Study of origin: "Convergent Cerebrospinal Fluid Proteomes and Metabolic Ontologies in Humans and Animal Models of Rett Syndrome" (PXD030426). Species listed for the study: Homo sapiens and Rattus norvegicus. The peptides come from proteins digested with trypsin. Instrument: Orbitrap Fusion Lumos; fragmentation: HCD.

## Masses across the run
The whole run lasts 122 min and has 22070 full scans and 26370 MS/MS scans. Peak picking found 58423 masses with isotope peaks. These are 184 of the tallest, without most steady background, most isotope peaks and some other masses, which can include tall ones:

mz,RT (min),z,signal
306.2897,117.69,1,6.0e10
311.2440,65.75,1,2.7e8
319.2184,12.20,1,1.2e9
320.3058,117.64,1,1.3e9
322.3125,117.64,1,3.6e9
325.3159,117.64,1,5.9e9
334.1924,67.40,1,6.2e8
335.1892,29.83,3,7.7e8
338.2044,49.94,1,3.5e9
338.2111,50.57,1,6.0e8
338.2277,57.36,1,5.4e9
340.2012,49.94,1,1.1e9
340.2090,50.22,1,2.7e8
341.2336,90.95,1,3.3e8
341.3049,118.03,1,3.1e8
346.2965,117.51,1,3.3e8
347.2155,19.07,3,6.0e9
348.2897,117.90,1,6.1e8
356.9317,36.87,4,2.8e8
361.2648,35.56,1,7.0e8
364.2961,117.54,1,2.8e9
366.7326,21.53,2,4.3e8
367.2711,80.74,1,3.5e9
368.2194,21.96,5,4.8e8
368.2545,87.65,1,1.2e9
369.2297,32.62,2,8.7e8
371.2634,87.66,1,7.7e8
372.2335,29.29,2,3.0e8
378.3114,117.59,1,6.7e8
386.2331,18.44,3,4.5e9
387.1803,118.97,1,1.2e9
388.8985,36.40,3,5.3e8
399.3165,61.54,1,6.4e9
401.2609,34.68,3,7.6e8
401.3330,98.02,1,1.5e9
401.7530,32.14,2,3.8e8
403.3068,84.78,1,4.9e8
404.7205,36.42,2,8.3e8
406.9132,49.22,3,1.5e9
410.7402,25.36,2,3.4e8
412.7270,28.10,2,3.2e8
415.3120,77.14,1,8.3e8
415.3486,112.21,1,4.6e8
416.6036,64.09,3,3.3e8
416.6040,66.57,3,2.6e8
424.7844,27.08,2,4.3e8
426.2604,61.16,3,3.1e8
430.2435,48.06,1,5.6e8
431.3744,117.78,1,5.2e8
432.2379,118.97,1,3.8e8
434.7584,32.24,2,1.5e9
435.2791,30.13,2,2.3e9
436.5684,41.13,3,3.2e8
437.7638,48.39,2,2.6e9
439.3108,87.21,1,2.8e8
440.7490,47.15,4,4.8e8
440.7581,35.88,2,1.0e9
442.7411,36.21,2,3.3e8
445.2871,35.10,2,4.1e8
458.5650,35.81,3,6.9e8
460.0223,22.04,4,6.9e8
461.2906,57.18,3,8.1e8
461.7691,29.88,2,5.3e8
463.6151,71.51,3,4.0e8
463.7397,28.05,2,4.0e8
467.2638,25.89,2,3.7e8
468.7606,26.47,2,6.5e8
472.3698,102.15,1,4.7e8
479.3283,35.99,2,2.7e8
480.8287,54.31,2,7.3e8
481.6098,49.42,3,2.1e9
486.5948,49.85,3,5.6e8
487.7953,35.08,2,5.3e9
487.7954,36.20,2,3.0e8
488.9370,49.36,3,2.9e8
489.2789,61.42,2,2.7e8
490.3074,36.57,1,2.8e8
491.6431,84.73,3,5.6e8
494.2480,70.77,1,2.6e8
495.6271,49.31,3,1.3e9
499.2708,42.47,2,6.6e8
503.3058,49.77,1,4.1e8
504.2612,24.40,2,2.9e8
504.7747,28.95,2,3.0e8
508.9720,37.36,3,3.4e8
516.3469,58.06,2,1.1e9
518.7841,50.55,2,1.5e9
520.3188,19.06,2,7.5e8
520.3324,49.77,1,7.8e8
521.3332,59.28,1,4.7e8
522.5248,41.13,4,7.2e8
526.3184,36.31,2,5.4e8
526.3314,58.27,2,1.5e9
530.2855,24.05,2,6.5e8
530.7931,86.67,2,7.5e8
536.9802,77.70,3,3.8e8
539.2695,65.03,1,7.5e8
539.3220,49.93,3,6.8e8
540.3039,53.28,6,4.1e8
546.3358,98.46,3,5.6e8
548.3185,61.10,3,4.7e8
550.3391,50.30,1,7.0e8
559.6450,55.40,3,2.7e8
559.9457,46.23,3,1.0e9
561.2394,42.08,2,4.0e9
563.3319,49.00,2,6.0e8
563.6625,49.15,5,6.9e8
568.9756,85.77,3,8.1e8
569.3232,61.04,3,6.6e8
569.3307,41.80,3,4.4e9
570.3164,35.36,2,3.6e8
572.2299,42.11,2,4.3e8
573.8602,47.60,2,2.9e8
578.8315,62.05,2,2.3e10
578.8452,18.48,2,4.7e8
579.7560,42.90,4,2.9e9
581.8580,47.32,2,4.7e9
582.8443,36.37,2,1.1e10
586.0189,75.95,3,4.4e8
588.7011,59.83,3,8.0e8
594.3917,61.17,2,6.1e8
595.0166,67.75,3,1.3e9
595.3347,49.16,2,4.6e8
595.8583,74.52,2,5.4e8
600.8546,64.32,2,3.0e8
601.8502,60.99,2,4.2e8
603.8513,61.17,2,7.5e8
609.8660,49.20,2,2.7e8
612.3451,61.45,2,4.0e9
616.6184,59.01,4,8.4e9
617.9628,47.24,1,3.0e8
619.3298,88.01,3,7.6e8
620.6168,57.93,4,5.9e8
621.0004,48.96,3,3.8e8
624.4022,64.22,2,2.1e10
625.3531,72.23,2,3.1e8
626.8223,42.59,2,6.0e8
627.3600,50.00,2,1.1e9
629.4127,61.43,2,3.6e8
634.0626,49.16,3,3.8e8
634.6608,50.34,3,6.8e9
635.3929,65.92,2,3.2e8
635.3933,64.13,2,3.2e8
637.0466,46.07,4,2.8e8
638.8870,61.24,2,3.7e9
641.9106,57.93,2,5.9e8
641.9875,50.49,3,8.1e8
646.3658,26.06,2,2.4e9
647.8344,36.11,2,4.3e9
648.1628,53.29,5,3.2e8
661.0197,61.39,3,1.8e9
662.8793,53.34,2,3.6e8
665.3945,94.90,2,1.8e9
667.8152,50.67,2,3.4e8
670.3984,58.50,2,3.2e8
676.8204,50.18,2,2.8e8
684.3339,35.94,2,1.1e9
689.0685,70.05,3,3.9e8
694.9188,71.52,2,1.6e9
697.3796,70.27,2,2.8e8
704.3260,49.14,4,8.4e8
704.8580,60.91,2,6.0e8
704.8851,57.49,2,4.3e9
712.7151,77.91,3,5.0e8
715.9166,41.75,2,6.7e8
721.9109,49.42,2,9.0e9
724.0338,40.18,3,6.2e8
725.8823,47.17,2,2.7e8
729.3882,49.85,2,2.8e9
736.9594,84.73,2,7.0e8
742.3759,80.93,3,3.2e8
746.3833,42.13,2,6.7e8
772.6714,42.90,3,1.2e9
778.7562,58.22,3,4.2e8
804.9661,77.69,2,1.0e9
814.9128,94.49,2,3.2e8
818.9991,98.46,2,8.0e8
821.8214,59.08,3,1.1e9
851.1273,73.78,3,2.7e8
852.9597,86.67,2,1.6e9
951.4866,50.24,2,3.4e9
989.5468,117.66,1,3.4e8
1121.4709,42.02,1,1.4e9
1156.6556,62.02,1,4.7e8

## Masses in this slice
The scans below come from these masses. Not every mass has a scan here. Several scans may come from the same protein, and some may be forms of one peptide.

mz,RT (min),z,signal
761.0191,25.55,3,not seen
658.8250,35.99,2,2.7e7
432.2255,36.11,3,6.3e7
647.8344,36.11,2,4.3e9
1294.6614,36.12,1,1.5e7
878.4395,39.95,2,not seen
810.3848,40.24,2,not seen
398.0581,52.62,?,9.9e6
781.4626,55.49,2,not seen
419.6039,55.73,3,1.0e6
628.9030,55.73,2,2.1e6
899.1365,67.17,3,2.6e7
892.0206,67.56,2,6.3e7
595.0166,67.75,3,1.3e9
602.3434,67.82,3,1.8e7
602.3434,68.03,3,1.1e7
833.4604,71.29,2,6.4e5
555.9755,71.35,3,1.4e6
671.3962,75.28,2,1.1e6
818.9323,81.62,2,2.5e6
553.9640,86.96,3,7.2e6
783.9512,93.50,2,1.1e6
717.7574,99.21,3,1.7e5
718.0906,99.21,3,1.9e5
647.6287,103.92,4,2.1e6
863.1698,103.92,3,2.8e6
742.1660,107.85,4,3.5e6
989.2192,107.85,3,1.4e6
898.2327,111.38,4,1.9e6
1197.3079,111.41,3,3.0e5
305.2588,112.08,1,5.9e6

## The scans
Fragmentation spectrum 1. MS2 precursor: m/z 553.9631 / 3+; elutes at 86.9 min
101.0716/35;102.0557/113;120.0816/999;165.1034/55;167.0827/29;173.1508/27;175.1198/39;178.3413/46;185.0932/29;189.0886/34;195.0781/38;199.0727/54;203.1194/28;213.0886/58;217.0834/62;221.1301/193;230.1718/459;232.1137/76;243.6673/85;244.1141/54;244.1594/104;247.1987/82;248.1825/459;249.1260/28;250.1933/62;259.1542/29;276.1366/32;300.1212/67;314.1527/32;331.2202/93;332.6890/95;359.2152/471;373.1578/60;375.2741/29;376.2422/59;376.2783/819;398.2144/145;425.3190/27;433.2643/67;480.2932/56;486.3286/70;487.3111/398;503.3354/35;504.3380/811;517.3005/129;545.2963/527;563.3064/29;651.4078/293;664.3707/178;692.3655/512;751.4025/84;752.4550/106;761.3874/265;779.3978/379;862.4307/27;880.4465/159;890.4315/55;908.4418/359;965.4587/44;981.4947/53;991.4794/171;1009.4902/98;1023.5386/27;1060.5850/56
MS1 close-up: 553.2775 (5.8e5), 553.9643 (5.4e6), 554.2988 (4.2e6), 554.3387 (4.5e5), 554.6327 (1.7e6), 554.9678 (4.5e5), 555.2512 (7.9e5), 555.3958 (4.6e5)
Possible sequences:
1. (tmt)-EWFSETFQK(tmt): firm
Peak annotations: 120.0816 (F immonium), 376.2783 (y1), 504.3380 (y2), 545.2963 (b2), 692.3655 (b3), 359.2152 (b1), 230.1718 (whole tag), 487.3111 (y2-NH3), 779.3978 (b4), 908.4418 (b5), 651.4078 (y3), 761.3874 (b4-H2O), 221.1301 (TF-CO internal), 664.3707 (a3), 991.4794 (b6-H2O), 880.4465 (a5), 517.3005 (a2), 102.0557 (E immonium), 752.4550 (y4), 244.1594 (y2-NH3++), 1009.4902 (b6), 331.2202 (a1), 751.4025 (a4), 486.3286 (y2-H2O), 217.0834 (SE internal), 890.4315 (b5-H2O), 199.0727 (SE-H2O internal), 981.4947 (a6), 101.0716 (Q immonium), 189.0886 (SE-CO internal), 276.1366 (FQ internal), 249.1260 (TF internal)

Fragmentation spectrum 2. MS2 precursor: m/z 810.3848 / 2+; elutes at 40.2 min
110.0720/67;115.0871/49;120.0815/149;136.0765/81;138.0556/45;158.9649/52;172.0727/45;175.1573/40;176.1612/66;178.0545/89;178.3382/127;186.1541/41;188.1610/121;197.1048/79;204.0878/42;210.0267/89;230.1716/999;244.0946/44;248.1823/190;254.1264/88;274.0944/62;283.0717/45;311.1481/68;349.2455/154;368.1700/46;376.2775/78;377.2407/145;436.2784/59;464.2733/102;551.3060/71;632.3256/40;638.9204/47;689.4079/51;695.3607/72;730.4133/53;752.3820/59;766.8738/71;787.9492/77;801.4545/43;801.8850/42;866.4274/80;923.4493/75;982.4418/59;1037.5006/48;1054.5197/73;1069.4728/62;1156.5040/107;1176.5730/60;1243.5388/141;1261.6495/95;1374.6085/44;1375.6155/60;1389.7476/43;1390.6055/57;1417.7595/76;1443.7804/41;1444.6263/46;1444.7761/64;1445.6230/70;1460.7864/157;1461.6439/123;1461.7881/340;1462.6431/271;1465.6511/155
Possible sequences:
1. (tmt)-FSSSGGGGGGGRFSSS: firm
Peak annotations: 230.1716 (whole tag), 349.2455 (a1), 120.0815 (F immonium), 377.2407 (b1), 1243.5388 (y15), 1156.5040 (y14), 464.2733 (b2), 866.4274 (b8), 923.4493 (b9), 695.3607 (b5), 551.3060 (b3), 1069.4728 (y13), 1176.5730 (b12-NH3), 436.2784 (a2), 982.4418 (y12), 752.3820 (b6), 1037.5006 (b11), 172.0727 (GGG internal)

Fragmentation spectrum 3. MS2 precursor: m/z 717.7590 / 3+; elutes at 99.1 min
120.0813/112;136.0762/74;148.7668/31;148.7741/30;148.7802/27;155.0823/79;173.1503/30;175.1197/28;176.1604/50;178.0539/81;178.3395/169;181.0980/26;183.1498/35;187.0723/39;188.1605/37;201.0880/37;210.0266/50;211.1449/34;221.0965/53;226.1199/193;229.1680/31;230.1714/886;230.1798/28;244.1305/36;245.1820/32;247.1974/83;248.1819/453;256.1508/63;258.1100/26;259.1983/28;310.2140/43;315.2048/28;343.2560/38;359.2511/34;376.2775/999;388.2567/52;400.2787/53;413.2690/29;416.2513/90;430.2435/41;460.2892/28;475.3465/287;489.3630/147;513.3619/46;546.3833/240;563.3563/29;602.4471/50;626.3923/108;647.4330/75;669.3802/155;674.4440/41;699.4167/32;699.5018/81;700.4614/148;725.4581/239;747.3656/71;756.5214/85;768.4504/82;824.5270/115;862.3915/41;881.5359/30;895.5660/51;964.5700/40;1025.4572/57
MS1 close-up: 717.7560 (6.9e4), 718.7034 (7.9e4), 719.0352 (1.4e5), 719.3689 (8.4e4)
Possible sequences:
1. (tmt)-WPIVVAEGEGQGPLIK(tmt): firm
Peak annotations: 376.2775 (y1), 230.1714 (whole tag), 725.4581 (b4), 489.3630 (y2), 824.5270 (b5), 626.3923 (b3), 416.2513 (b1), 756.5214 (y5), 699.5018 (y4), 388.2567 (a1), 895.5660 (b6), 602.4471 (y3), 310.2140 (PIV internal), 359.2511 (y1-NH3), 245.1820 (y2++), 258.1100 (AEG internal)
Probable co-eluting peptide: (tmt)-IGPGDVLTFYDGDDLTAR (3+, m/z 718.70): 175.1197 (y1), 400.2787 (b2), 460.2892 (y4), 669.3802 (b5), 747.3656 (y7), 768.4504 (b6), 862.3915 (y8), 881.5359 (b7), 1025.4572 (y9)

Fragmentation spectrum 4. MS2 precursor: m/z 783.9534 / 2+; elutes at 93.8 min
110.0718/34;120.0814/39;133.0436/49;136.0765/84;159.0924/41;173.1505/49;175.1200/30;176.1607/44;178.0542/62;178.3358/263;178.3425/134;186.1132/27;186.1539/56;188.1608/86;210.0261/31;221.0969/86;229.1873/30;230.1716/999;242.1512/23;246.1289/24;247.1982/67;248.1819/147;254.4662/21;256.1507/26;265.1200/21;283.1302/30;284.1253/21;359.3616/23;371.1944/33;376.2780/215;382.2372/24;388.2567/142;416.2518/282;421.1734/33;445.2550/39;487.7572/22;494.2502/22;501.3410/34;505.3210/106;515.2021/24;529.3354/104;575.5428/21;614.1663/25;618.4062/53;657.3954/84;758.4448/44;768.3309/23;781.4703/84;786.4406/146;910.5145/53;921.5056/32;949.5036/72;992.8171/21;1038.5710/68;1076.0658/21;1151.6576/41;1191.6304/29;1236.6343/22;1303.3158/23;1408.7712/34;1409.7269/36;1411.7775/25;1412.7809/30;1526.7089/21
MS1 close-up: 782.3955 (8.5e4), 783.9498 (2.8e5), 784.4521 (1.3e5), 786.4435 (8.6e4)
Possible sequences:
1. (tmt)-WIQEYLEK(tmt): firm
Peak annotations: 230.1716 (whole tag), 416.2518 (b1), 376.2780 (y1), 786.4406 (b4), 388.2567 (a1), 505.3210 (y2), 529.3354 (b2), 781.4703 (y4), 136.0765 (Y immonium), 657.3954 (b3), 949.5036 (b5), 1038.5710 (y6), 618.4062 (y3), 910.5145 (y5), 758.4448 (a4), 159.0924 (W immonium), 1151.6576 (y7), 501.3410 (a2), 421.1734 (QEY internal), 371.1944 (IQE internal), 921.5056 (a5), 1191.6304 (b7), 382.2372 (y4-H2O++)

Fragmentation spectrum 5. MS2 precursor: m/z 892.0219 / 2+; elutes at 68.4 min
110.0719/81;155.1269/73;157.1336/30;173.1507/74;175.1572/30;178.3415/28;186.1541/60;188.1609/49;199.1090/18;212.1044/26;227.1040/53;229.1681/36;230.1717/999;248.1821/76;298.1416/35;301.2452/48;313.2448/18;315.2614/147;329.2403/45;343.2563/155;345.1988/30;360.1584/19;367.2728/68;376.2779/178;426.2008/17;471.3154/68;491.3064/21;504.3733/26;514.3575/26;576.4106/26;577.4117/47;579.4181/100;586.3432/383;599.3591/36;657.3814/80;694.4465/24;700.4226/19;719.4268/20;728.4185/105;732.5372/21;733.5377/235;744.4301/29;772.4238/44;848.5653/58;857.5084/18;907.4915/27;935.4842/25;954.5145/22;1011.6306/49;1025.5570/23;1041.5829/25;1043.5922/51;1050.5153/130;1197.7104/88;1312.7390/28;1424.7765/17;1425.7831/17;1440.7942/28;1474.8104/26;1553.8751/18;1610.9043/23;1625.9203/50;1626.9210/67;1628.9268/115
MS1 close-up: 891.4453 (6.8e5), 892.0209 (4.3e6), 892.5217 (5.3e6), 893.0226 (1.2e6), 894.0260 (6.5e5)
Possible sequences:
1. (tmt)-IQDWYDK(tmt)K(tmt): firm
Peak annotations: 230.1717 (whole tag), 586.3432 (b3), 733.5377 (y2), 376.2779 (y1), 343.2563 (b1), 315.2614 (a1), 1050.5153 (b6), 1197.7104 (y5), 471.3154 (b2), 848.5653 (y3), 1011.6306 (y4), 772.4238 (b4), 599.3591 (y5++), 744.4301 (a4), 1440.7942 (y7), 1312.7390 (y6), 907.4915 (a5), 935.4842 (b5)

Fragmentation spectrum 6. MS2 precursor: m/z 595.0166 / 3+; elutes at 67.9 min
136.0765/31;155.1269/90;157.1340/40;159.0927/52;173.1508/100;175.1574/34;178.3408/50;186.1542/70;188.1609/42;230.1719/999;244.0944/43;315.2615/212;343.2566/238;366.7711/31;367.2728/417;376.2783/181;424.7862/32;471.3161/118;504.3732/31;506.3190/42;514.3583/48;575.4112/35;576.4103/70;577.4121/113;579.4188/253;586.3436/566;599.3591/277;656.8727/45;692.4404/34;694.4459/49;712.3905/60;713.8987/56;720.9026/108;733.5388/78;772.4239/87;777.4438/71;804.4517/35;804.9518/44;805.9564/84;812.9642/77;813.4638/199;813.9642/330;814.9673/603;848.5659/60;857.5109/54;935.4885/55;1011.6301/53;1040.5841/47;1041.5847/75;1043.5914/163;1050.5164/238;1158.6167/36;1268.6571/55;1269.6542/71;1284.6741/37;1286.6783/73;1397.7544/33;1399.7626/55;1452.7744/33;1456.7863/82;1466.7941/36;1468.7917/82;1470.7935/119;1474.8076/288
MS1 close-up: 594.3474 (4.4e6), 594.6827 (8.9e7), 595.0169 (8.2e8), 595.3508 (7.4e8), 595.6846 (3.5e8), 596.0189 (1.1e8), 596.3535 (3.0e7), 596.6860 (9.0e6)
The same neutral mass as scan 5, in a different charge state and at about the same time. The peaks in common include that scan's b4, b5, b6, y1, y2, y3, y4 and y5++.
Possible sequences:
1. (tmt)-IQDWYDK(tmt)K(tmt): firm
Peak annotations: 230.1719 (whole tag), 586.3436 (b3), 367.2728 (y2++), 599.3591 (y5++), 343.2566 (b1), 1050.5164 (b6), 315.2615 (a1), 376.2783 (y1), 471.3161 (b2), 720.9026 (y7++), 772.4239 (b4), 733.5388 (y2), 712.3905 (y7-NH3++), 848.5659 (y3), 935.4885 (b5), 1011.6301 (y4), 159.0927 (W immonium), 656.8727 (y6++), 506.3190 (y4++), 424.7862 (y3++), 136.0765 (Y immonium)

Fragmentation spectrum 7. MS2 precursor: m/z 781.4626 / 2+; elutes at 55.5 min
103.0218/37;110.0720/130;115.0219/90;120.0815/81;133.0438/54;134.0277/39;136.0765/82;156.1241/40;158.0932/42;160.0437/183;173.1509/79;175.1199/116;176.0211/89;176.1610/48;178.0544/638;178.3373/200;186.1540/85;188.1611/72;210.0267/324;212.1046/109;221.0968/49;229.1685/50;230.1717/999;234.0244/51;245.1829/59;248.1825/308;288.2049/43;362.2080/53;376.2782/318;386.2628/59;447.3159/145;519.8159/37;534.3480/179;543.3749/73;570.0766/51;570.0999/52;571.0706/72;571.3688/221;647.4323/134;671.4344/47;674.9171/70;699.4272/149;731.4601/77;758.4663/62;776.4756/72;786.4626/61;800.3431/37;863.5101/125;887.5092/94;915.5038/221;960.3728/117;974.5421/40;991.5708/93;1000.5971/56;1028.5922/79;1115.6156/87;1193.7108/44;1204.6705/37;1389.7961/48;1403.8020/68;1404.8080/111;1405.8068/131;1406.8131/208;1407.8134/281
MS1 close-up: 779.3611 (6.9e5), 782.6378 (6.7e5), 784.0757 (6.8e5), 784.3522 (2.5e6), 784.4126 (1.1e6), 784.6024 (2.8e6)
Possible sequences:
1. (tmt)-IK(succ)QSELSAK(tmt): good
Peak annotations: 230.1717 (whole tag), 376.2782 (y1), 571.3688 (b2), 915.5038 (b5), 534.3480 (y3), 699.4272 (b3), 447.3159 (y2), 647.4323 (y4), 863.5101 (y6), 887.5092 (a5), 991.5708 (y7), 1115.6156 (b7), 1028.5922 (b6), 543.3749 (a2), 776.4756 (y5), 758.4663 (y5-H2O), 786.4626 (b4), 1000.5971 (a6), 671.4344 (a3), 974.5421 (y7-NH3)

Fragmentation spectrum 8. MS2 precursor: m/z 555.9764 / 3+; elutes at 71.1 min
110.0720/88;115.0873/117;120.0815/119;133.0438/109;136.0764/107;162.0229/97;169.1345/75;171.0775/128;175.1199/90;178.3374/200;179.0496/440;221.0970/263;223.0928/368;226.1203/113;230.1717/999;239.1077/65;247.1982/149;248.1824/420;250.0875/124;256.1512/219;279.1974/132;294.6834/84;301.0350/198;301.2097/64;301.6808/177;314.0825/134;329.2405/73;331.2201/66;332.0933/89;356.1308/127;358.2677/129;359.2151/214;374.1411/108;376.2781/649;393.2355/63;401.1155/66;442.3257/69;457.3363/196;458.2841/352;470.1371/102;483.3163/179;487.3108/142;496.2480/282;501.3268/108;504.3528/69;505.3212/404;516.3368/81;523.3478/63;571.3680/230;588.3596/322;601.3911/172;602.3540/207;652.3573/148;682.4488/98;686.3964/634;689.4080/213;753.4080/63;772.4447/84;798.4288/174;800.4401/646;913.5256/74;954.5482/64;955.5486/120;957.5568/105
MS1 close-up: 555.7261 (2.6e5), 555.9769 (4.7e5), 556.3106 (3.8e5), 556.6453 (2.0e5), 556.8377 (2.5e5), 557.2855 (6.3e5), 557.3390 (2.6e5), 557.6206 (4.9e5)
Possible sequences:
1. (tmt)-Q(deam)VLDNLTM(ox)EK(tmt): firm
Peak annotations: 230.1717 (whole tag), 376.2781 (y1), 800.4401 (b5), 686.3964 (b4), 505.3212 (y2), 458.2841 (b2), 588.3596 (y3-CH4SO), 571.3680 (b3), 359.2151 (b1), 689.4080 (y4-CH4SO), 652.3573 (y3), 487.3108 (y2-H2O), 358.2677 (y1-H2O), 772.4447 (a5), 913.5256 (b6), 331.2201 (a1), 753.4080 (y4)

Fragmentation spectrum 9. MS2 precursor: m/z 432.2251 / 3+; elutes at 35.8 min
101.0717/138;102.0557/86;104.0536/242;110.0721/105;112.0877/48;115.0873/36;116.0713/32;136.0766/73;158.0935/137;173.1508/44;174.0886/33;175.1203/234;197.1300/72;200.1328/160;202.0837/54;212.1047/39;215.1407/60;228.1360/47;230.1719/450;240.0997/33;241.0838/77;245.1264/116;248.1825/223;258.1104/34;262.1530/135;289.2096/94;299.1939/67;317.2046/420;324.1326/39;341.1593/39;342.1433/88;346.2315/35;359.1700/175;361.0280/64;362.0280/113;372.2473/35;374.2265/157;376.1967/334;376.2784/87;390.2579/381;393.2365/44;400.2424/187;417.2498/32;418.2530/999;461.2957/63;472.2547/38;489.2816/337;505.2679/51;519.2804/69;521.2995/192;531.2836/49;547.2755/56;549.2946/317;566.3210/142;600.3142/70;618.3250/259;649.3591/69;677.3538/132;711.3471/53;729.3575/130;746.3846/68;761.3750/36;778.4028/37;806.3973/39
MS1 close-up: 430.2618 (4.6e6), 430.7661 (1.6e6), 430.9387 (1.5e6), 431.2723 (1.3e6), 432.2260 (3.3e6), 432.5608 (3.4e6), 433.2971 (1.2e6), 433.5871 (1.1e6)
Possible sequences:
1. (tmt)-STMQELNSR: firm
Peak annotations: 418.2530 (b2), 230.1719 (whole tag), 317.2046 (b1), 390.2579 (a2), 489.2816 (y4), 376.1967 (y3), 549.2946 (b3), 618.3250 (y5), 104.0536 (M immonium), 175.1203 (y1), 521.2995 (a3), 400.2424 (b2-H2O), 359.1700 (y3-NH3), 101.0717 (Q immonium), 158.0935 (y1-NH3), 262.1530 (y2), 677.3538 (b4), 729.3575 (y6-NH3), 245.1264 (y2-NH3), 289.2096 (a1), 102.0557 (E immonium), 600.3142 (y5-H2O), 649.3591 (a4), 746.3846 (y6), 202.0837 (NS internal), 531.2836 (b3-H2O), 112.0877 (R-NH3 immonium), 228.1360 (LN internal), 806.3973 (b5), 472.2547 (y4-NH3), 778.4028 (a5), 258.1104 (QE internal), 174.0886 (NS-CO internal), 240.0997 (QE-H2O internal)

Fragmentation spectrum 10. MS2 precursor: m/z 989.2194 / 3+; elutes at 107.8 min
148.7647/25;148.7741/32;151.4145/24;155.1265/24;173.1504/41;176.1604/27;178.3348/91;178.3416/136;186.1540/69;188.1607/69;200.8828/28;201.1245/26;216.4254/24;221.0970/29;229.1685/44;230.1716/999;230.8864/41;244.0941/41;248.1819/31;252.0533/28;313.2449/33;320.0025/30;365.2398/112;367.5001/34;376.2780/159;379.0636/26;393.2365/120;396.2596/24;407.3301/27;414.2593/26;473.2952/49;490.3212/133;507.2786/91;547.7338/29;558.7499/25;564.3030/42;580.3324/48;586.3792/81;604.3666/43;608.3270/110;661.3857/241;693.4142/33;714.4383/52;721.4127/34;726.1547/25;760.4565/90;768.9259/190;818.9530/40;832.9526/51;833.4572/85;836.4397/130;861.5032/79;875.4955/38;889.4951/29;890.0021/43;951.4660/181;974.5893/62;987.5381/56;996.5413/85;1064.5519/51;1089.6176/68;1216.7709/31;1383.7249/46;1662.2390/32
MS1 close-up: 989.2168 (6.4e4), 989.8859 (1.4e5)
Possible sequences:
1. (tmt)-YNTIDDLK(tmt)DQIVDLTVGNNK(tmt): firm
Peak annotations: 230.1716 (whole tag), 661.3857 (y4), 768.9259 (b9++), 951.4660 (b6), 376.2780 (y1), 490.3212 (y2), 836.4397 (b5), 393.2365 (b1), 365.2398 (a1), 608.3270 (b3), 507.2786 (b2), 760.4565 (y5), 996.5413 (b13++), 833.4572 (b10++ M+1), 586.3792 (DLK(tmt) internal), 861.5032 (y6), 1089.6176 (y8), 974.5893 (y7), 987.5381 (b13-H2O++), 714.4383 (LK(tmt)DQ internal), 832.9526 (b10++), 1064.5519 (b7), 473.2952 (y2-NH3), 580.3324 (a3), 604.3666 (y3), 890.0021 (b11++ M+1), 244.0941 (DQ internal), 721.4127 (b4), 693.4142 (a4), 889.4951 (b11++), 201.1245 (TV internal)

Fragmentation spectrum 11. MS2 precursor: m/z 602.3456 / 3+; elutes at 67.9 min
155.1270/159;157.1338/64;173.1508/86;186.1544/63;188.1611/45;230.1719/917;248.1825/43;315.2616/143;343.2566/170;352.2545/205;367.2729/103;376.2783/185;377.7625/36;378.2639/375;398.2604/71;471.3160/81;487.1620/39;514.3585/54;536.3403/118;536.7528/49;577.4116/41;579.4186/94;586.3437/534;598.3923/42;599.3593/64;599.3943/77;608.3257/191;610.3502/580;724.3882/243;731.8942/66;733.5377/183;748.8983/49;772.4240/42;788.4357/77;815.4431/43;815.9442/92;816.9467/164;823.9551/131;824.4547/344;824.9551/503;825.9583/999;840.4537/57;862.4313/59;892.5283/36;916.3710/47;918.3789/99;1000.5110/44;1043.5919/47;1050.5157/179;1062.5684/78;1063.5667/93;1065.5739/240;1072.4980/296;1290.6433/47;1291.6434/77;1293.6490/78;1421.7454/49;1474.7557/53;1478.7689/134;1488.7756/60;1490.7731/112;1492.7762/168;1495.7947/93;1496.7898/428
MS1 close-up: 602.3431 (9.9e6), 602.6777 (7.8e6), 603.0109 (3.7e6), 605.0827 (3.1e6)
Relative to scan 5, this peptide measures about 21.99 Da heavier. Recurring here: that scan's b1, b2, b3, b4, y1 and y2. Moved by the same mass, divided by the ion's charge: that scan's b6 to 1072.4980, y5++ to 610.3502.
Possible sequences:
1. (tmt)-IQDWYDK(tmt)K(tmt) with a sodium ion in place of a proton (+21.982 Da); the site is not settled: good
Peak annotations: 230.1719 (whole tag), 610.3502 (y5++), 586.3437 (b3), 1072.4980 (b6), 376.2783 (y1), 733.5377 (y2), 343.2566 (b1), 315.2616 (a1), 367.2729 (y2++), 471.3160 (b2), 731.8942 (y7++), 772.4240 (b4), 487.1620 (WYD(na) internal)

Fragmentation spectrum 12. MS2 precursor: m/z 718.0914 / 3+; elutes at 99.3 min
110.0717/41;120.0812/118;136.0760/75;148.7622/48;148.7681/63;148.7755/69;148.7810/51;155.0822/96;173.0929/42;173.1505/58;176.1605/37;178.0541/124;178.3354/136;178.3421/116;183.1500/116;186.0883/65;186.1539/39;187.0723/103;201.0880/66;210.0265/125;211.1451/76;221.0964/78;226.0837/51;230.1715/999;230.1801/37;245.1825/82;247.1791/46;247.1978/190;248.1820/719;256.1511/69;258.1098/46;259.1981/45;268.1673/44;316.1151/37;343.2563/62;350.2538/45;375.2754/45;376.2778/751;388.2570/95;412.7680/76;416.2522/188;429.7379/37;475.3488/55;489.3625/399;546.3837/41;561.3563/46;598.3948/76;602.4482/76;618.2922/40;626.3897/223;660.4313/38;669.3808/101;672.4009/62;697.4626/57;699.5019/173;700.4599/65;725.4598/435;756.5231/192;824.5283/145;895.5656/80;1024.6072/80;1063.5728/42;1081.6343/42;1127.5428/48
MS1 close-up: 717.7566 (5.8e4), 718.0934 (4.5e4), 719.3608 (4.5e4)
Possible sequences:
1. (tmt)-WPIVVAEGEGQGPLIK(tmt) picked at isotope +1: firm
Peak annotations: 230.1715 (whole tag), 376.2778 (y1), 725.4598 (b4), 489.3625 (y2), 626.3897 (b3), 756.5231 (y5), 416.2522 (b1), 699.5019 (y4), 824.5283 (b5), 388.2570 (a1), 245.1825 (y2++), 1024.6072 (b7), 895.5656 (b6), 598.3948 (a3), 602.4482 (y3), 697.4626 (a4), 258.1098 (AEG internal), 350.2538 (y4++), 268.1673 (GPL internal), 1081.6343 (b8), 316.1151 (EGE internal)

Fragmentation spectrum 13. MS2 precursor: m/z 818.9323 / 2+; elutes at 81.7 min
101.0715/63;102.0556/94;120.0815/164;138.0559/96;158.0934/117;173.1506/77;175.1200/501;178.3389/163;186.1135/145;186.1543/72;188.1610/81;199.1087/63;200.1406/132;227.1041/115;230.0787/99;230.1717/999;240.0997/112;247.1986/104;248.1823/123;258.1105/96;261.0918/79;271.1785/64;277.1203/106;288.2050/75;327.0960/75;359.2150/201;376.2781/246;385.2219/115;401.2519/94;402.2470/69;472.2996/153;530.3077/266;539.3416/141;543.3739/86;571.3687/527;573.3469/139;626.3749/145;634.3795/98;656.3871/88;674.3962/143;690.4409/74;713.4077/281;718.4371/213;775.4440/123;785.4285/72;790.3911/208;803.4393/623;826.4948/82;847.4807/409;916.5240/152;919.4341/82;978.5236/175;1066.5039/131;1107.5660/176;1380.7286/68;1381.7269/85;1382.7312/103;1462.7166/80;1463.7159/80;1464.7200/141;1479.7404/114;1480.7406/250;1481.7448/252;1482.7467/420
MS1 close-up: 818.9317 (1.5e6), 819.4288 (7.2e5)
Possible sequences:
1. (tmt)-IK(succ)FEMEQNLR: good
Peak annotations: 230.1717 (whole tag), 571.3687 (b2), 175.1200 (y1), 847.4807 (b4), 530.3077 (y4), 718.4371 (b3), 790.3911 (y6), 1107.5660 (b6), 978.5236 (b5), 120.0815 (F immonium), 1066.5039 (y8), 158.0934 (y1-NH3), 385.2219 (y3-NH3), 102.0556 (E immonium), 543.3739 (a2), 919.4341 (y7), 288.2050 (y2), 690.4409 (a3), 402.2470 (y3), 271.1785 (y2-NH3), 101.0715 (Q immonium)

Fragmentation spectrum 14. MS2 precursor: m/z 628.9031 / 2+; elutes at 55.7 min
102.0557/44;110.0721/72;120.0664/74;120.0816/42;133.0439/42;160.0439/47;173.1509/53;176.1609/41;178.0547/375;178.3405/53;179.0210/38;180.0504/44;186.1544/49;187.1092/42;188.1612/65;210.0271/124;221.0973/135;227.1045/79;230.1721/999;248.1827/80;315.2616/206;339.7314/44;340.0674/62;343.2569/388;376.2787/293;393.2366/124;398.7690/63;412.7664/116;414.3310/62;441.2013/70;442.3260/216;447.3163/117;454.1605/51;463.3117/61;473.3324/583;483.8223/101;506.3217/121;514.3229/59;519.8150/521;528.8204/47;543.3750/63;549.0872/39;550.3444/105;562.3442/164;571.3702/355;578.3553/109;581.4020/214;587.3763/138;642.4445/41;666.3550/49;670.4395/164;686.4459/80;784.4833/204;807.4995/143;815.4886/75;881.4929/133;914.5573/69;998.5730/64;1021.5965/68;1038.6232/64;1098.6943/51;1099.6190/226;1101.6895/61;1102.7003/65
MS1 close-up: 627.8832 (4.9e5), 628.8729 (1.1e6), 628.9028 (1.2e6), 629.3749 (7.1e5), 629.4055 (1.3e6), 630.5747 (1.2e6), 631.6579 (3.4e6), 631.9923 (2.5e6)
Possible sequences:
1. (tmt)-LVEVNPK(tmt): firm
Peak annotations: 230.1721 (whole tag), 473.3324 (y2), 343.2569 (b1), 571.3702 (b3), 376.2787 (y1), 442.3260 (b2), 315.2616 (a1), 784.4833 (b5), 670.4395 (b4), 587.3763 (y3), 686.4459 (y4), 815.4886 (y5), 914.5573 (y6), 543.3750 (a3), 414.3310 (a2), 102.0557 (E immonium), 642.4445 (a4)

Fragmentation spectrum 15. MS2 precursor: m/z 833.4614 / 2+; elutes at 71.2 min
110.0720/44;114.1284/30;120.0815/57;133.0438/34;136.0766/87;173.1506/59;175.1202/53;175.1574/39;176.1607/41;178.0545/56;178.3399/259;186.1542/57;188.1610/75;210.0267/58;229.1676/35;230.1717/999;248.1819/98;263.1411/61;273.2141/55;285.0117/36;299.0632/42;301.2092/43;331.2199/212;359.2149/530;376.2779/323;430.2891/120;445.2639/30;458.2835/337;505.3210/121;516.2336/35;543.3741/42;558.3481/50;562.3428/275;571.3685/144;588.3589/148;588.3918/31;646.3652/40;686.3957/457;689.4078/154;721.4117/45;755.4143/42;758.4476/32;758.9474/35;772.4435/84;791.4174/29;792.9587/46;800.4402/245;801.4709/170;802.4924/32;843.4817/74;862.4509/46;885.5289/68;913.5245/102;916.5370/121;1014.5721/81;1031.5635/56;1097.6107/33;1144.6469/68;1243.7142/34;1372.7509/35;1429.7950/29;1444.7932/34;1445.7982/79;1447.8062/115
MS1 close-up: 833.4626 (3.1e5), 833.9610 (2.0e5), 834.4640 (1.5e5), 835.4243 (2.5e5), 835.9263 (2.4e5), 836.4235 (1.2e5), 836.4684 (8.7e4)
Same neutral mass as scan 8, at another charge and at about the same time. The peaks in common include that scan's b1, b2, b3, b4, b5, b6, y1 and y2.
Possible sequences:
1. (tmt)-Q(deam)VLDNLTM(ox)EK(tmt): firm
Peak annotations: 230.1717 (whole tag), 359.2149 (b1), 686.3957 (b4), 458.2835 (b2), 376.2779 (y1), 800.4402 (b5), 331.2199 (a1), 801.4709 (parent-CH4SO++), 689.4078 (y4-CH4SO), 588.3589 (y3-CH4SO), 571.3685 (b3), 916.5370 (y6-CH4SO), 505.3210 (y2), 430.2891 (a2), 913.5245 (b6), 772.4435 (a5), 1014.5721 (b7), 885.5289 (a6), 1144.6469 (y8-CH4SO), 1031.5635 (y7-CH4SO), 543.3741 (a3), 1243.7142 (y9-CH4SO), 1097.6107 (b8-CH4SO), 802.4924 (y5-CH4SO)

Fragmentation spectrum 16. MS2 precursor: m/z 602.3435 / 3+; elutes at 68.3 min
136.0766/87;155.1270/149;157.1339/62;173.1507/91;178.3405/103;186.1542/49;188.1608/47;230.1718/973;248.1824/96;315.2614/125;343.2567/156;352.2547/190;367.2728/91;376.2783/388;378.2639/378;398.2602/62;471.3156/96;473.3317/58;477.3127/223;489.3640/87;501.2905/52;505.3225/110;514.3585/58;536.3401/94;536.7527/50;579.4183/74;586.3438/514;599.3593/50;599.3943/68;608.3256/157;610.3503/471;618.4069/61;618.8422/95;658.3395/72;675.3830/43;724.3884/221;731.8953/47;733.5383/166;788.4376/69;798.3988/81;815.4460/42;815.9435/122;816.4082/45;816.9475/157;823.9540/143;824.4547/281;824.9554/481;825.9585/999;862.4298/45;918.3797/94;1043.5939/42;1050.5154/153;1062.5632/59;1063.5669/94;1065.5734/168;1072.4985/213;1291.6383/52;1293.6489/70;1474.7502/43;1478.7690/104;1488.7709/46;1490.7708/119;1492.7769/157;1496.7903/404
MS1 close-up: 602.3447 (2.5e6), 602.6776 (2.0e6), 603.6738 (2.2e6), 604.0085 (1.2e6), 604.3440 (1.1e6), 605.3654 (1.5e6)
The same precursor as scan 11 and at about the same time. Shared peaks include scan 11's b2, b3, b6, y1, y2, y2++, y5++ and y7++.
Possible sequences:
1. (tmt)-IQDWYDK(tmt)K(tmt) and a sodium ion in place of a proton (+21.982 Da), position not fixed by the fragments: good
Peak annotations: 230.1718 (whole tag), 586.3438 (b3), 610.3503 (y5++), 376.2783 (y1), 1072.4985 (b6), 733.5383 (y2), 343.2567 (b1), 315.2614 (a1), 471.3156 (b2), 367.2728 (y2++), 136.0766 (Y immonium), 658.3395 (YD(na)K(tmt) internal), 731.8953 (y7++)

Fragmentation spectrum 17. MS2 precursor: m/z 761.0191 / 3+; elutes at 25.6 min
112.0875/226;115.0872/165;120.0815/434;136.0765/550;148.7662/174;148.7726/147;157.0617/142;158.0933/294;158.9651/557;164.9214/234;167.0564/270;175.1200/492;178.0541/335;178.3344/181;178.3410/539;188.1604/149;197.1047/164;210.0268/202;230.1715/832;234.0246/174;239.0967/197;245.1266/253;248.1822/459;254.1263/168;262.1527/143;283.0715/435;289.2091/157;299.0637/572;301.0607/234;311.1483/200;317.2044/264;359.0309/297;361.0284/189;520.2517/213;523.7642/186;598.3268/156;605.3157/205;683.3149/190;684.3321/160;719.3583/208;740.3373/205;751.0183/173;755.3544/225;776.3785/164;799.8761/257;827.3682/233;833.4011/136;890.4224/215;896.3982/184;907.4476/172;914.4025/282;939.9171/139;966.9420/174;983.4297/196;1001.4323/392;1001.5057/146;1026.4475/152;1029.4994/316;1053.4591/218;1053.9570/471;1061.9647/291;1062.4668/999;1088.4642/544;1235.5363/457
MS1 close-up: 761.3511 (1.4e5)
Possible sequences:
1. (tmt)-SSSGGGGGGGRFSSSSGYGGGSSR: firm
Peak annotations: 230.1715 (whole tag), 136.0765 (Y immonium), 1088.4642 (y12), 175.1200 (y1), 1235.5363 (y13), 120.0815 (F immonium), 1001.4323 (y11), 1029.4994 (b11-NH3), 158.0933 (y1-NH3), 914.4025 (y10), 317.2044 (b1), 799.8761 (b17++), 245.1266 (y2-NH3), 827.3682 (y9), 112.0875 (R-NH3 immonium), 755.3544 (parent-NH3+++), 890.4224 (b10), 520.2517 (y6), 719.3583 (b7), 740.3373 (y8), 605.3157 (b5), 983.4297 (y11-H2O), 683.3149 (y7), 523.7642 (b11++), 896.3982 (y10-H2O), 966.9420 (b21++), 776.3785 (b8), 684.3321 (b14++), 289.2091 (a1), 262.1527 (y2), 833.4011 (b9)

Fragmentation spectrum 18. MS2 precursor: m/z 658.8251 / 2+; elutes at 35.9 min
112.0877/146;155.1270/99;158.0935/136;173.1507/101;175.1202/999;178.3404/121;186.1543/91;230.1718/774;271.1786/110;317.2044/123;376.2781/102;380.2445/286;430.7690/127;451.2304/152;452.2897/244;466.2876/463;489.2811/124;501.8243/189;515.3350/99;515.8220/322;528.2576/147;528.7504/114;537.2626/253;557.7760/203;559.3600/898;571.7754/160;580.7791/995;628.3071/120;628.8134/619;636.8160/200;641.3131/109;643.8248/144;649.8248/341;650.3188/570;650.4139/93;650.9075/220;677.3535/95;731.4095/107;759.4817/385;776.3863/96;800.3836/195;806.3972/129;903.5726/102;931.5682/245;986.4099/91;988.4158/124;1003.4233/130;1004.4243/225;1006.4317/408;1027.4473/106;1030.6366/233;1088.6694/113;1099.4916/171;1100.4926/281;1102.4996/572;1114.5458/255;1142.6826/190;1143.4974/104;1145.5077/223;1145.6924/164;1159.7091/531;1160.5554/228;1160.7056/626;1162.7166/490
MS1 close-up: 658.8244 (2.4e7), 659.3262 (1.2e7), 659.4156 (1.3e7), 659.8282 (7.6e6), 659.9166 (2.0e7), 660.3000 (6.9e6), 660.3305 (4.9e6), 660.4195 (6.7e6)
Possible sequences:
1. (tmt)-STMQELNSR, carrying a sodium ion in place of a proton (+21.982 Da) at an undetermined site: tentative
Peak annotations: 175.1202 (y1), 230.1718 (whole tag), 650.3188 (parent-NH3++), 649.8248 (parent-H2O++), 112.0877 (R-NH3 immonium), 158.0935 (y1-NH3), 489.2811 (y4), 317.2044 (b1), 677.3535 (b4)

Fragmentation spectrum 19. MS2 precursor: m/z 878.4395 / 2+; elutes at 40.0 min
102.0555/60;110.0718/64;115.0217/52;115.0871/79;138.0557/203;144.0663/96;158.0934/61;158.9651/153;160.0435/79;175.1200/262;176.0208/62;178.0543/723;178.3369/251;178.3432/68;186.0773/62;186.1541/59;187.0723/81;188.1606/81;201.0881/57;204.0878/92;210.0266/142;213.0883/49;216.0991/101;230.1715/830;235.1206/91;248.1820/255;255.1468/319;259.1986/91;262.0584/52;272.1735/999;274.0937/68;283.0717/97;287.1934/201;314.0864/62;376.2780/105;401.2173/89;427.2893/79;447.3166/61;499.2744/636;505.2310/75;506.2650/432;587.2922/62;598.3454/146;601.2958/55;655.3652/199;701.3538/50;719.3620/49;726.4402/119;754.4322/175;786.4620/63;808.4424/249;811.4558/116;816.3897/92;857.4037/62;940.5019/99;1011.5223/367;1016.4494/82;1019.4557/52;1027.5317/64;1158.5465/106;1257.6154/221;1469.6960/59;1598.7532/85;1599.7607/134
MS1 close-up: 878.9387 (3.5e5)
Possible sequences:
1. (tmt)-GPDVGVGESQAEEPR: firm
Peak annotations: 272.1735 (y2), 230.1715 (whole tag), 499.2744 (b3), 255.1468 (y2-NH3), 175.1200 (y1), 1257.6154 (y12), 287.1934 (b1), 655.3652 (b5), 754.4322 (b6), 598.3454 (b4), 726.4402 (a6), 811.4558 (b7), 1158.5465 (y11), 940.5019 (b8), 816.3897 (y7), 259.1986 (a1), 401.2173 (y3), 1027.5317 (b9), 158.0934 (y1-NH3), 102.0555 (E immonium), 1469.6960 (y14), 601.2958 (y5)

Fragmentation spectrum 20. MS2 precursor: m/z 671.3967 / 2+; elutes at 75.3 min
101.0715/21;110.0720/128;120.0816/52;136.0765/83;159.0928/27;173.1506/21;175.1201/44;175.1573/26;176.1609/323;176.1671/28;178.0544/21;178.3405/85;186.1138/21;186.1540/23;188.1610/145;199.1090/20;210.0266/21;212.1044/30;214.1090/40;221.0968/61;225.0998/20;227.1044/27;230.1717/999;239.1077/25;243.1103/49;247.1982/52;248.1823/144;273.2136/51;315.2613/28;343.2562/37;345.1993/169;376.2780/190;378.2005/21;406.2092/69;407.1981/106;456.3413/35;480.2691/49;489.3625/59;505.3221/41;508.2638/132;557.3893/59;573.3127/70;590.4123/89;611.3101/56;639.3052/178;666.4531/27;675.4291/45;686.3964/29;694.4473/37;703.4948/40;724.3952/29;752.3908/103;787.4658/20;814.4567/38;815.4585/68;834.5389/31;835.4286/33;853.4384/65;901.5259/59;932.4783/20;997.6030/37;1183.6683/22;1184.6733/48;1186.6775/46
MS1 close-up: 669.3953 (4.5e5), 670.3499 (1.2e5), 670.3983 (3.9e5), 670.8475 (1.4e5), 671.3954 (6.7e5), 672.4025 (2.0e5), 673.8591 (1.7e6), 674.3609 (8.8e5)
Possible sequences:
1. (tmt)-DYMITLK(tmt): firm
Peak annotations: 230.1717 (whole tag), 376.2780 (y1), 639.3052 (b3), 345.1993 (b1), 508.2638 (b2), 752.3908 (b4), 590.4123 (y3), 136.0765 (Y immonium), 853.4384 (b5), 489.3625 (y2), 611.3101 (a3), 480.2691 (a2), 703.4948 (y4), 997.6030 (y6), 835.4286 (b5-H2O), 834.5389 (y5), 724.3952 (a4)

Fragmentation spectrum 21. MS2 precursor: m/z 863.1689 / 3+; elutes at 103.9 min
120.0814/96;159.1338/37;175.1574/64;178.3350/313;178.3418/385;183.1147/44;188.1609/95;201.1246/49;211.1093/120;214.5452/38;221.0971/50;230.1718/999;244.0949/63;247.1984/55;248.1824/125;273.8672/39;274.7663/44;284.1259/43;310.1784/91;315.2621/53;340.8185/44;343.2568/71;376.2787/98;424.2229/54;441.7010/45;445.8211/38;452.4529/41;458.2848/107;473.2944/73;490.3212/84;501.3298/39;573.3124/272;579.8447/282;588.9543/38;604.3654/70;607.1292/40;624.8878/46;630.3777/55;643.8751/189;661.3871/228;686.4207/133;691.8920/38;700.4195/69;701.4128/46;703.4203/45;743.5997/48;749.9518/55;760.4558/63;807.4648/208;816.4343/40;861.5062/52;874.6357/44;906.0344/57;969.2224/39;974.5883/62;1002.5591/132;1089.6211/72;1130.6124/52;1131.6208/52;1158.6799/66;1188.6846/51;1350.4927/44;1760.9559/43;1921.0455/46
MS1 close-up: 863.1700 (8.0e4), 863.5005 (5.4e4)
Compared with scan 10, the neutral mass is about 378.15 Da lighter. Recurring here: that scan's y1, y2, y3, y4, y5, y6, y7 and y8. Shifted by that mass, divided by the ion's charge: that scan's b4 to 343.2568 (b1 here), b5 to 458.2848 (b2 here), b6 to 573.3124 (b3 here), b9++ to 579.8447 (b6++ here), b10++ to 643.8751 (b7++ here).
Possible sequences:
1. (tmt)-IDDLK(tmt)DQIVDLTVGNNK(tmt): firm
Peak annotations: 230.1718 (whole tag), 579.8447 (b6++), 573.3124 (b3), 661.3871 (y4), 807.4648 (b10++), 643.8751 (b7++), 458.2848 (b2), 376.2787 (y1), 490.3212 (y2), 473.2944 (y2-NH3), 1089.6211 (y8), 343.2568 (b1), 604.3654 (y3), 700.4195 (b8++), 1158.6799 (b6), 760.4558 (y5), 974.5883 (y7), 749.9518 (b9++), 315.2621 (a1), 861.5062 (y6), 1188.6846 (y9)

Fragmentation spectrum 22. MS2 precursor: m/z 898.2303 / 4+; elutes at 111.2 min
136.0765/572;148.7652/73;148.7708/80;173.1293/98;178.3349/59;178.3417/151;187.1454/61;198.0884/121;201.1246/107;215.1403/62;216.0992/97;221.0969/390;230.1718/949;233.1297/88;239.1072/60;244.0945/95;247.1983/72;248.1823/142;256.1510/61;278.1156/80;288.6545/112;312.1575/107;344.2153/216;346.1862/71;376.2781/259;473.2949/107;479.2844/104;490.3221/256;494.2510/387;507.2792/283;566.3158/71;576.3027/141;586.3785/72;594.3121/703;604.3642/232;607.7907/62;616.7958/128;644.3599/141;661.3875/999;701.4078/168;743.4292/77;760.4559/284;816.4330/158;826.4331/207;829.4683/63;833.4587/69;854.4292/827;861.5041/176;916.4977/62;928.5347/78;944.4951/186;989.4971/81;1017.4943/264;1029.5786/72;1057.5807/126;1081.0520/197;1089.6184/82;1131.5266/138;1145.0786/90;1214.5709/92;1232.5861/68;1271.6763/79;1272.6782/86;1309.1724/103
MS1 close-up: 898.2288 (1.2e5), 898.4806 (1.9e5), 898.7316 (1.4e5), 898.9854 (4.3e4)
Compared with scan 10, this peptide measures about 624.26 Da heavier. Shared peaks include scan 10's y1, y2, y3, y4, y5, y6 and y8. Shifted by that mass, divided by the ion's charge: that scan's b1 to 1017.4943 (b6 here), b3 to 1232.5861 (b8 here), b9++ to 1081.0520 (b14++ here), b10++ to 1145.0786 (b15++ here).
Possible sequences:
1. (tmt)-NYSPYYNTIDDLK(tmt)DQIVDLTVGNNK(tmt): firm
Peak annotations: 661.3875 (y4), 230.1718 (whole tag), 854.4292 (b5), 594.3121 (b3), 136.0765 (Y immonium), 760.4559 (y5), 507.2792 (b2), 1017.4943 (b6), 376.2781 (y1), 490.3221 (y2), 604.3642 (y3), 344.2153 (b1), 826.4331 (a5), 1081.0520 (b14++), 861.5041 (y6), 701.4078 (DDLK(tmt) internal), 576.3027 (b3-H2O), 644.3599 (y4-NH3), 198.0884 (NT-H2O internal), 473.2949 (y2-NH3), 201.1246 (TV internal), 479.2844 (a2), 173.1293 (TV-CO internal), 216.0992 (NT internal), 244.0945 (DQ internal), 1214.5709 (b8-H2O), 1145.0786 (b15++), 1089.6184 (y8), 989.4971 (a6), 278.1156 (YN internal), 743.4292 (y5-NH3), 586.3785 (DLK(tmt) internal), 566.3158 (a3), 1232.5861 (b8), 215.1403 (TI internal), 187.1454 (TI-CO internal)

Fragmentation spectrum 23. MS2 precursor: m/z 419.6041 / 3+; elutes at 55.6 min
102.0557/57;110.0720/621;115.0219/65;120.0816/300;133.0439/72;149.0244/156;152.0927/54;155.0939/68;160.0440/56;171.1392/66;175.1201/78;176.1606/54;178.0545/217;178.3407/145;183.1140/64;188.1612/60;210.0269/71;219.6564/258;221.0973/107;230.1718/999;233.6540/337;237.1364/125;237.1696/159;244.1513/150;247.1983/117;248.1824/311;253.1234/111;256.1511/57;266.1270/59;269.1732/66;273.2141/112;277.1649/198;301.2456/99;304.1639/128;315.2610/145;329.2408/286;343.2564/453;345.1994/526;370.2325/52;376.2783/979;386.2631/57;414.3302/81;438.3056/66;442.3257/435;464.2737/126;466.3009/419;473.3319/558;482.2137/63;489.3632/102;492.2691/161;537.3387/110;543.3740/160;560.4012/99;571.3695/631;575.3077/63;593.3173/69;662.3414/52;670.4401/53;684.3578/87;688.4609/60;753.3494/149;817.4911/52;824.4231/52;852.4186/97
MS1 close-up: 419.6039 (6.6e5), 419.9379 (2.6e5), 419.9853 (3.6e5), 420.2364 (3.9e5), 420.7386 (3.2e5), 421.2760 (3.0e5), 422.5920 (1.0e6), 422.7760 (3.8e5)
The same neutral mass as scan 14, at another charge and at about the same time. Shared peaks include that scan's b1, b2, b3, b4, y1 and y2.
Possible sequences:
1. (tmt)-LVEVNPK(tmt): good
Peak annotations: 230.1718 (whole tag), 376.2783 (y1), 571.3695 (b3), 473.3319 (y2), 343.2564 (b1), 442.3257 (b2), 543.3740 (a3), 237.1696 (y2++), 315.2610 (a1), 414.3302 (a2), 102.0557 (E immonium), 670.4401 (b4)
Probable co-eluting peptide: (tmt)-DFTC(cam)VHQALK(tmt) (4+, m/z 419.99): 489.3632 (y2), 492.2691 (b2), 560.4012 (y3), 593.3173 (b3), 688.4609 (y4), 753.3494 (b4), 852.4186 (b5)

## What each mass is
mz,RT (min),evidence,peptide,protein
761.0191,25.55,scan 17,(tmt)-SSSGGGGGGGRFSSSSGYGGGSSR,KRT9 (or a close relative)
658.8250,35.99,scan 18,"(tmt)-STMQELNSR plus a sodium ion in place of a proton (+21.982 Da), site not determined (only a guess)","KRT9 (or a close relative), if the peptide is right"
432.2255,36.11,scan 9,(tmt)-STMQELNSR,KRT9 (or a close relative)
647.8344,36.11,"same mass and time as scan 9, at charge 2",(tmt)-STMQELNSR,KRT9 (or a close relative)
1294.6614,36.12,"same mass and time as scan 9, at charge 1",(tmt)-STMQELNSR,KRT9 (or a close relative)
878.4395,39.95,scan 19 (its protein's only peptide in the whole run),(tmt)-GPDVGVGESQAEEPR,FSTL4 (rests on one peptide)
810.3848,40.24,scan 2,(tmt)-FSSSGGGGGGGRFSSS,KRT9 (or a close relative)
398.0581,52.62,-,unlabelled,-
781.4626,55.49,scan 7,(tmt)-IK(succ)QSELSAK(tmt),APOC1
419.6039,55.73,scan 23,(tmt)-LVEVNPK(tmt),LCP1 (or a close relative)
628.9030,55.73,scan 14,(tmt)-LVEVNPK(tmt),LCP1 (or a close relative)
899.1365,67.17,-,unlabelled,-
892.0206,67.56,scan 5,(tmt)-IQDWYDK(tmt)K(tmt),KRT9 (or a close relative)
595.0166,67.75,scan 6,(tmt)-IQDWYDK(tmt)K(tmt),KRT9 (or a close relative)
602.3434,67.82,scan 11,(tmt)-IQDWYDK(tmt)K(tmt) + a sodium ion in place of a proton (+21.982 Da) (site open),KRT9 (or a close relative)
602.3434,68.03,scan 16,(tmt)-IQDWYDK(tmt)K(tmt) + a sodium ion in place of a proton (+21.982 Da) (site open),KRT9 (or a close relative)
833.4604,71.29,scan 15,(tmt)-Q(deam)VLDNLTM(ox)EK(tmt),KRT9 (or a close relative)
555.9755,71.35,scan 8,(tmt)-Q(deam)VLDNLTM(ox)EK(tmt),KRT9 (or a close relative)
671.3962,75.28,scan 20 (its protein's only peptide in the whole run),(tmt)-DYMITLK(tmt),KITLG (rests on one peptide)
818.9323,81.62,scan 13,(tmt)-IK(succ)FEMEQNLR,KRT9 (or a close relative)
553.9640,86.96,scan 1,(tmt)-EWFSETFQK(tmt),APOC1
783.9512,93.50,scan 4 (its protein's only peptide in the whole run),(tmt)-WIQEYLEK(tmt),CXCL12 (rests on one peptide)
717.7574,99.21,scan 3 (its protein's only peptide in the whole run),(tmt)-WPIVVAEGEGQGPLIK(tmt),TMEM132B (rests on one peptide)
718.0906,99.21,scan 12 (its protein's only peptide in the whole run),(tmt)-WPIVVAEGEGQGPLIK(tmt) picked at isotope +1,TMEM132B (rests on one peptide)
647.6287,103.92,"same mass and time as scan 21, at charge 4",(tmt)-IDDLK(tmt)DQIVDLTVGNNK(tmt),KRT9 (or a close relative)
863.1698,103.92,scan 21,(tmt)-IDDLK(tmt)DQIVDLTVGNNK(tmt),KRT9 (or a close relative)
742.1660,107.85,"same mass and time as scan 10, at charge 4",(tmt)-YNTIDDLK(tmt)DQIVDLTVGNNK(tmt),KRT9 (or a close relative)
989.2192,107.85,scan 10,(tmt)-YNTIDDLK(tmt)DQIVDLTVGNNK(tmt),KRT9 (or a close relative)
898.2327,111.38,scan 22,(tmt)-NYSPYYNTIDDLK(tmt)DQIVDLTVGNNK(tmt),KRT9 (or a close relative)
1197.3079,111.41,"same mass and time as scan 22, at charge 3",(tmt)-NYSPYYNTIDDLK(tmt)DQIVDLTVGNNK(tmt),KRT9 (or a close relative)
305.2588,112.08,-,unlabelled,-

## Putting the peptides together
- Scans 1 and 7: 2 peptides of Apolipoprotein C-I (APOC1, P02654, Homo sapiens). These scans cover residues 55-63 and 66-74 of its 83 residues.
- Scans 2, 5, 6, 8, 9, 10, 11, 13, 15, 16, 17, 21 and 22: 9 peptides of Keratin, type I cytoskeletal 9 (KRT9, P35527, Homo sapiens). These scans cover residues 35-59, 155-163, 185-192, 200-224, 241-250 and 262-271 of its 623 residues. Scan 18 may belong here too.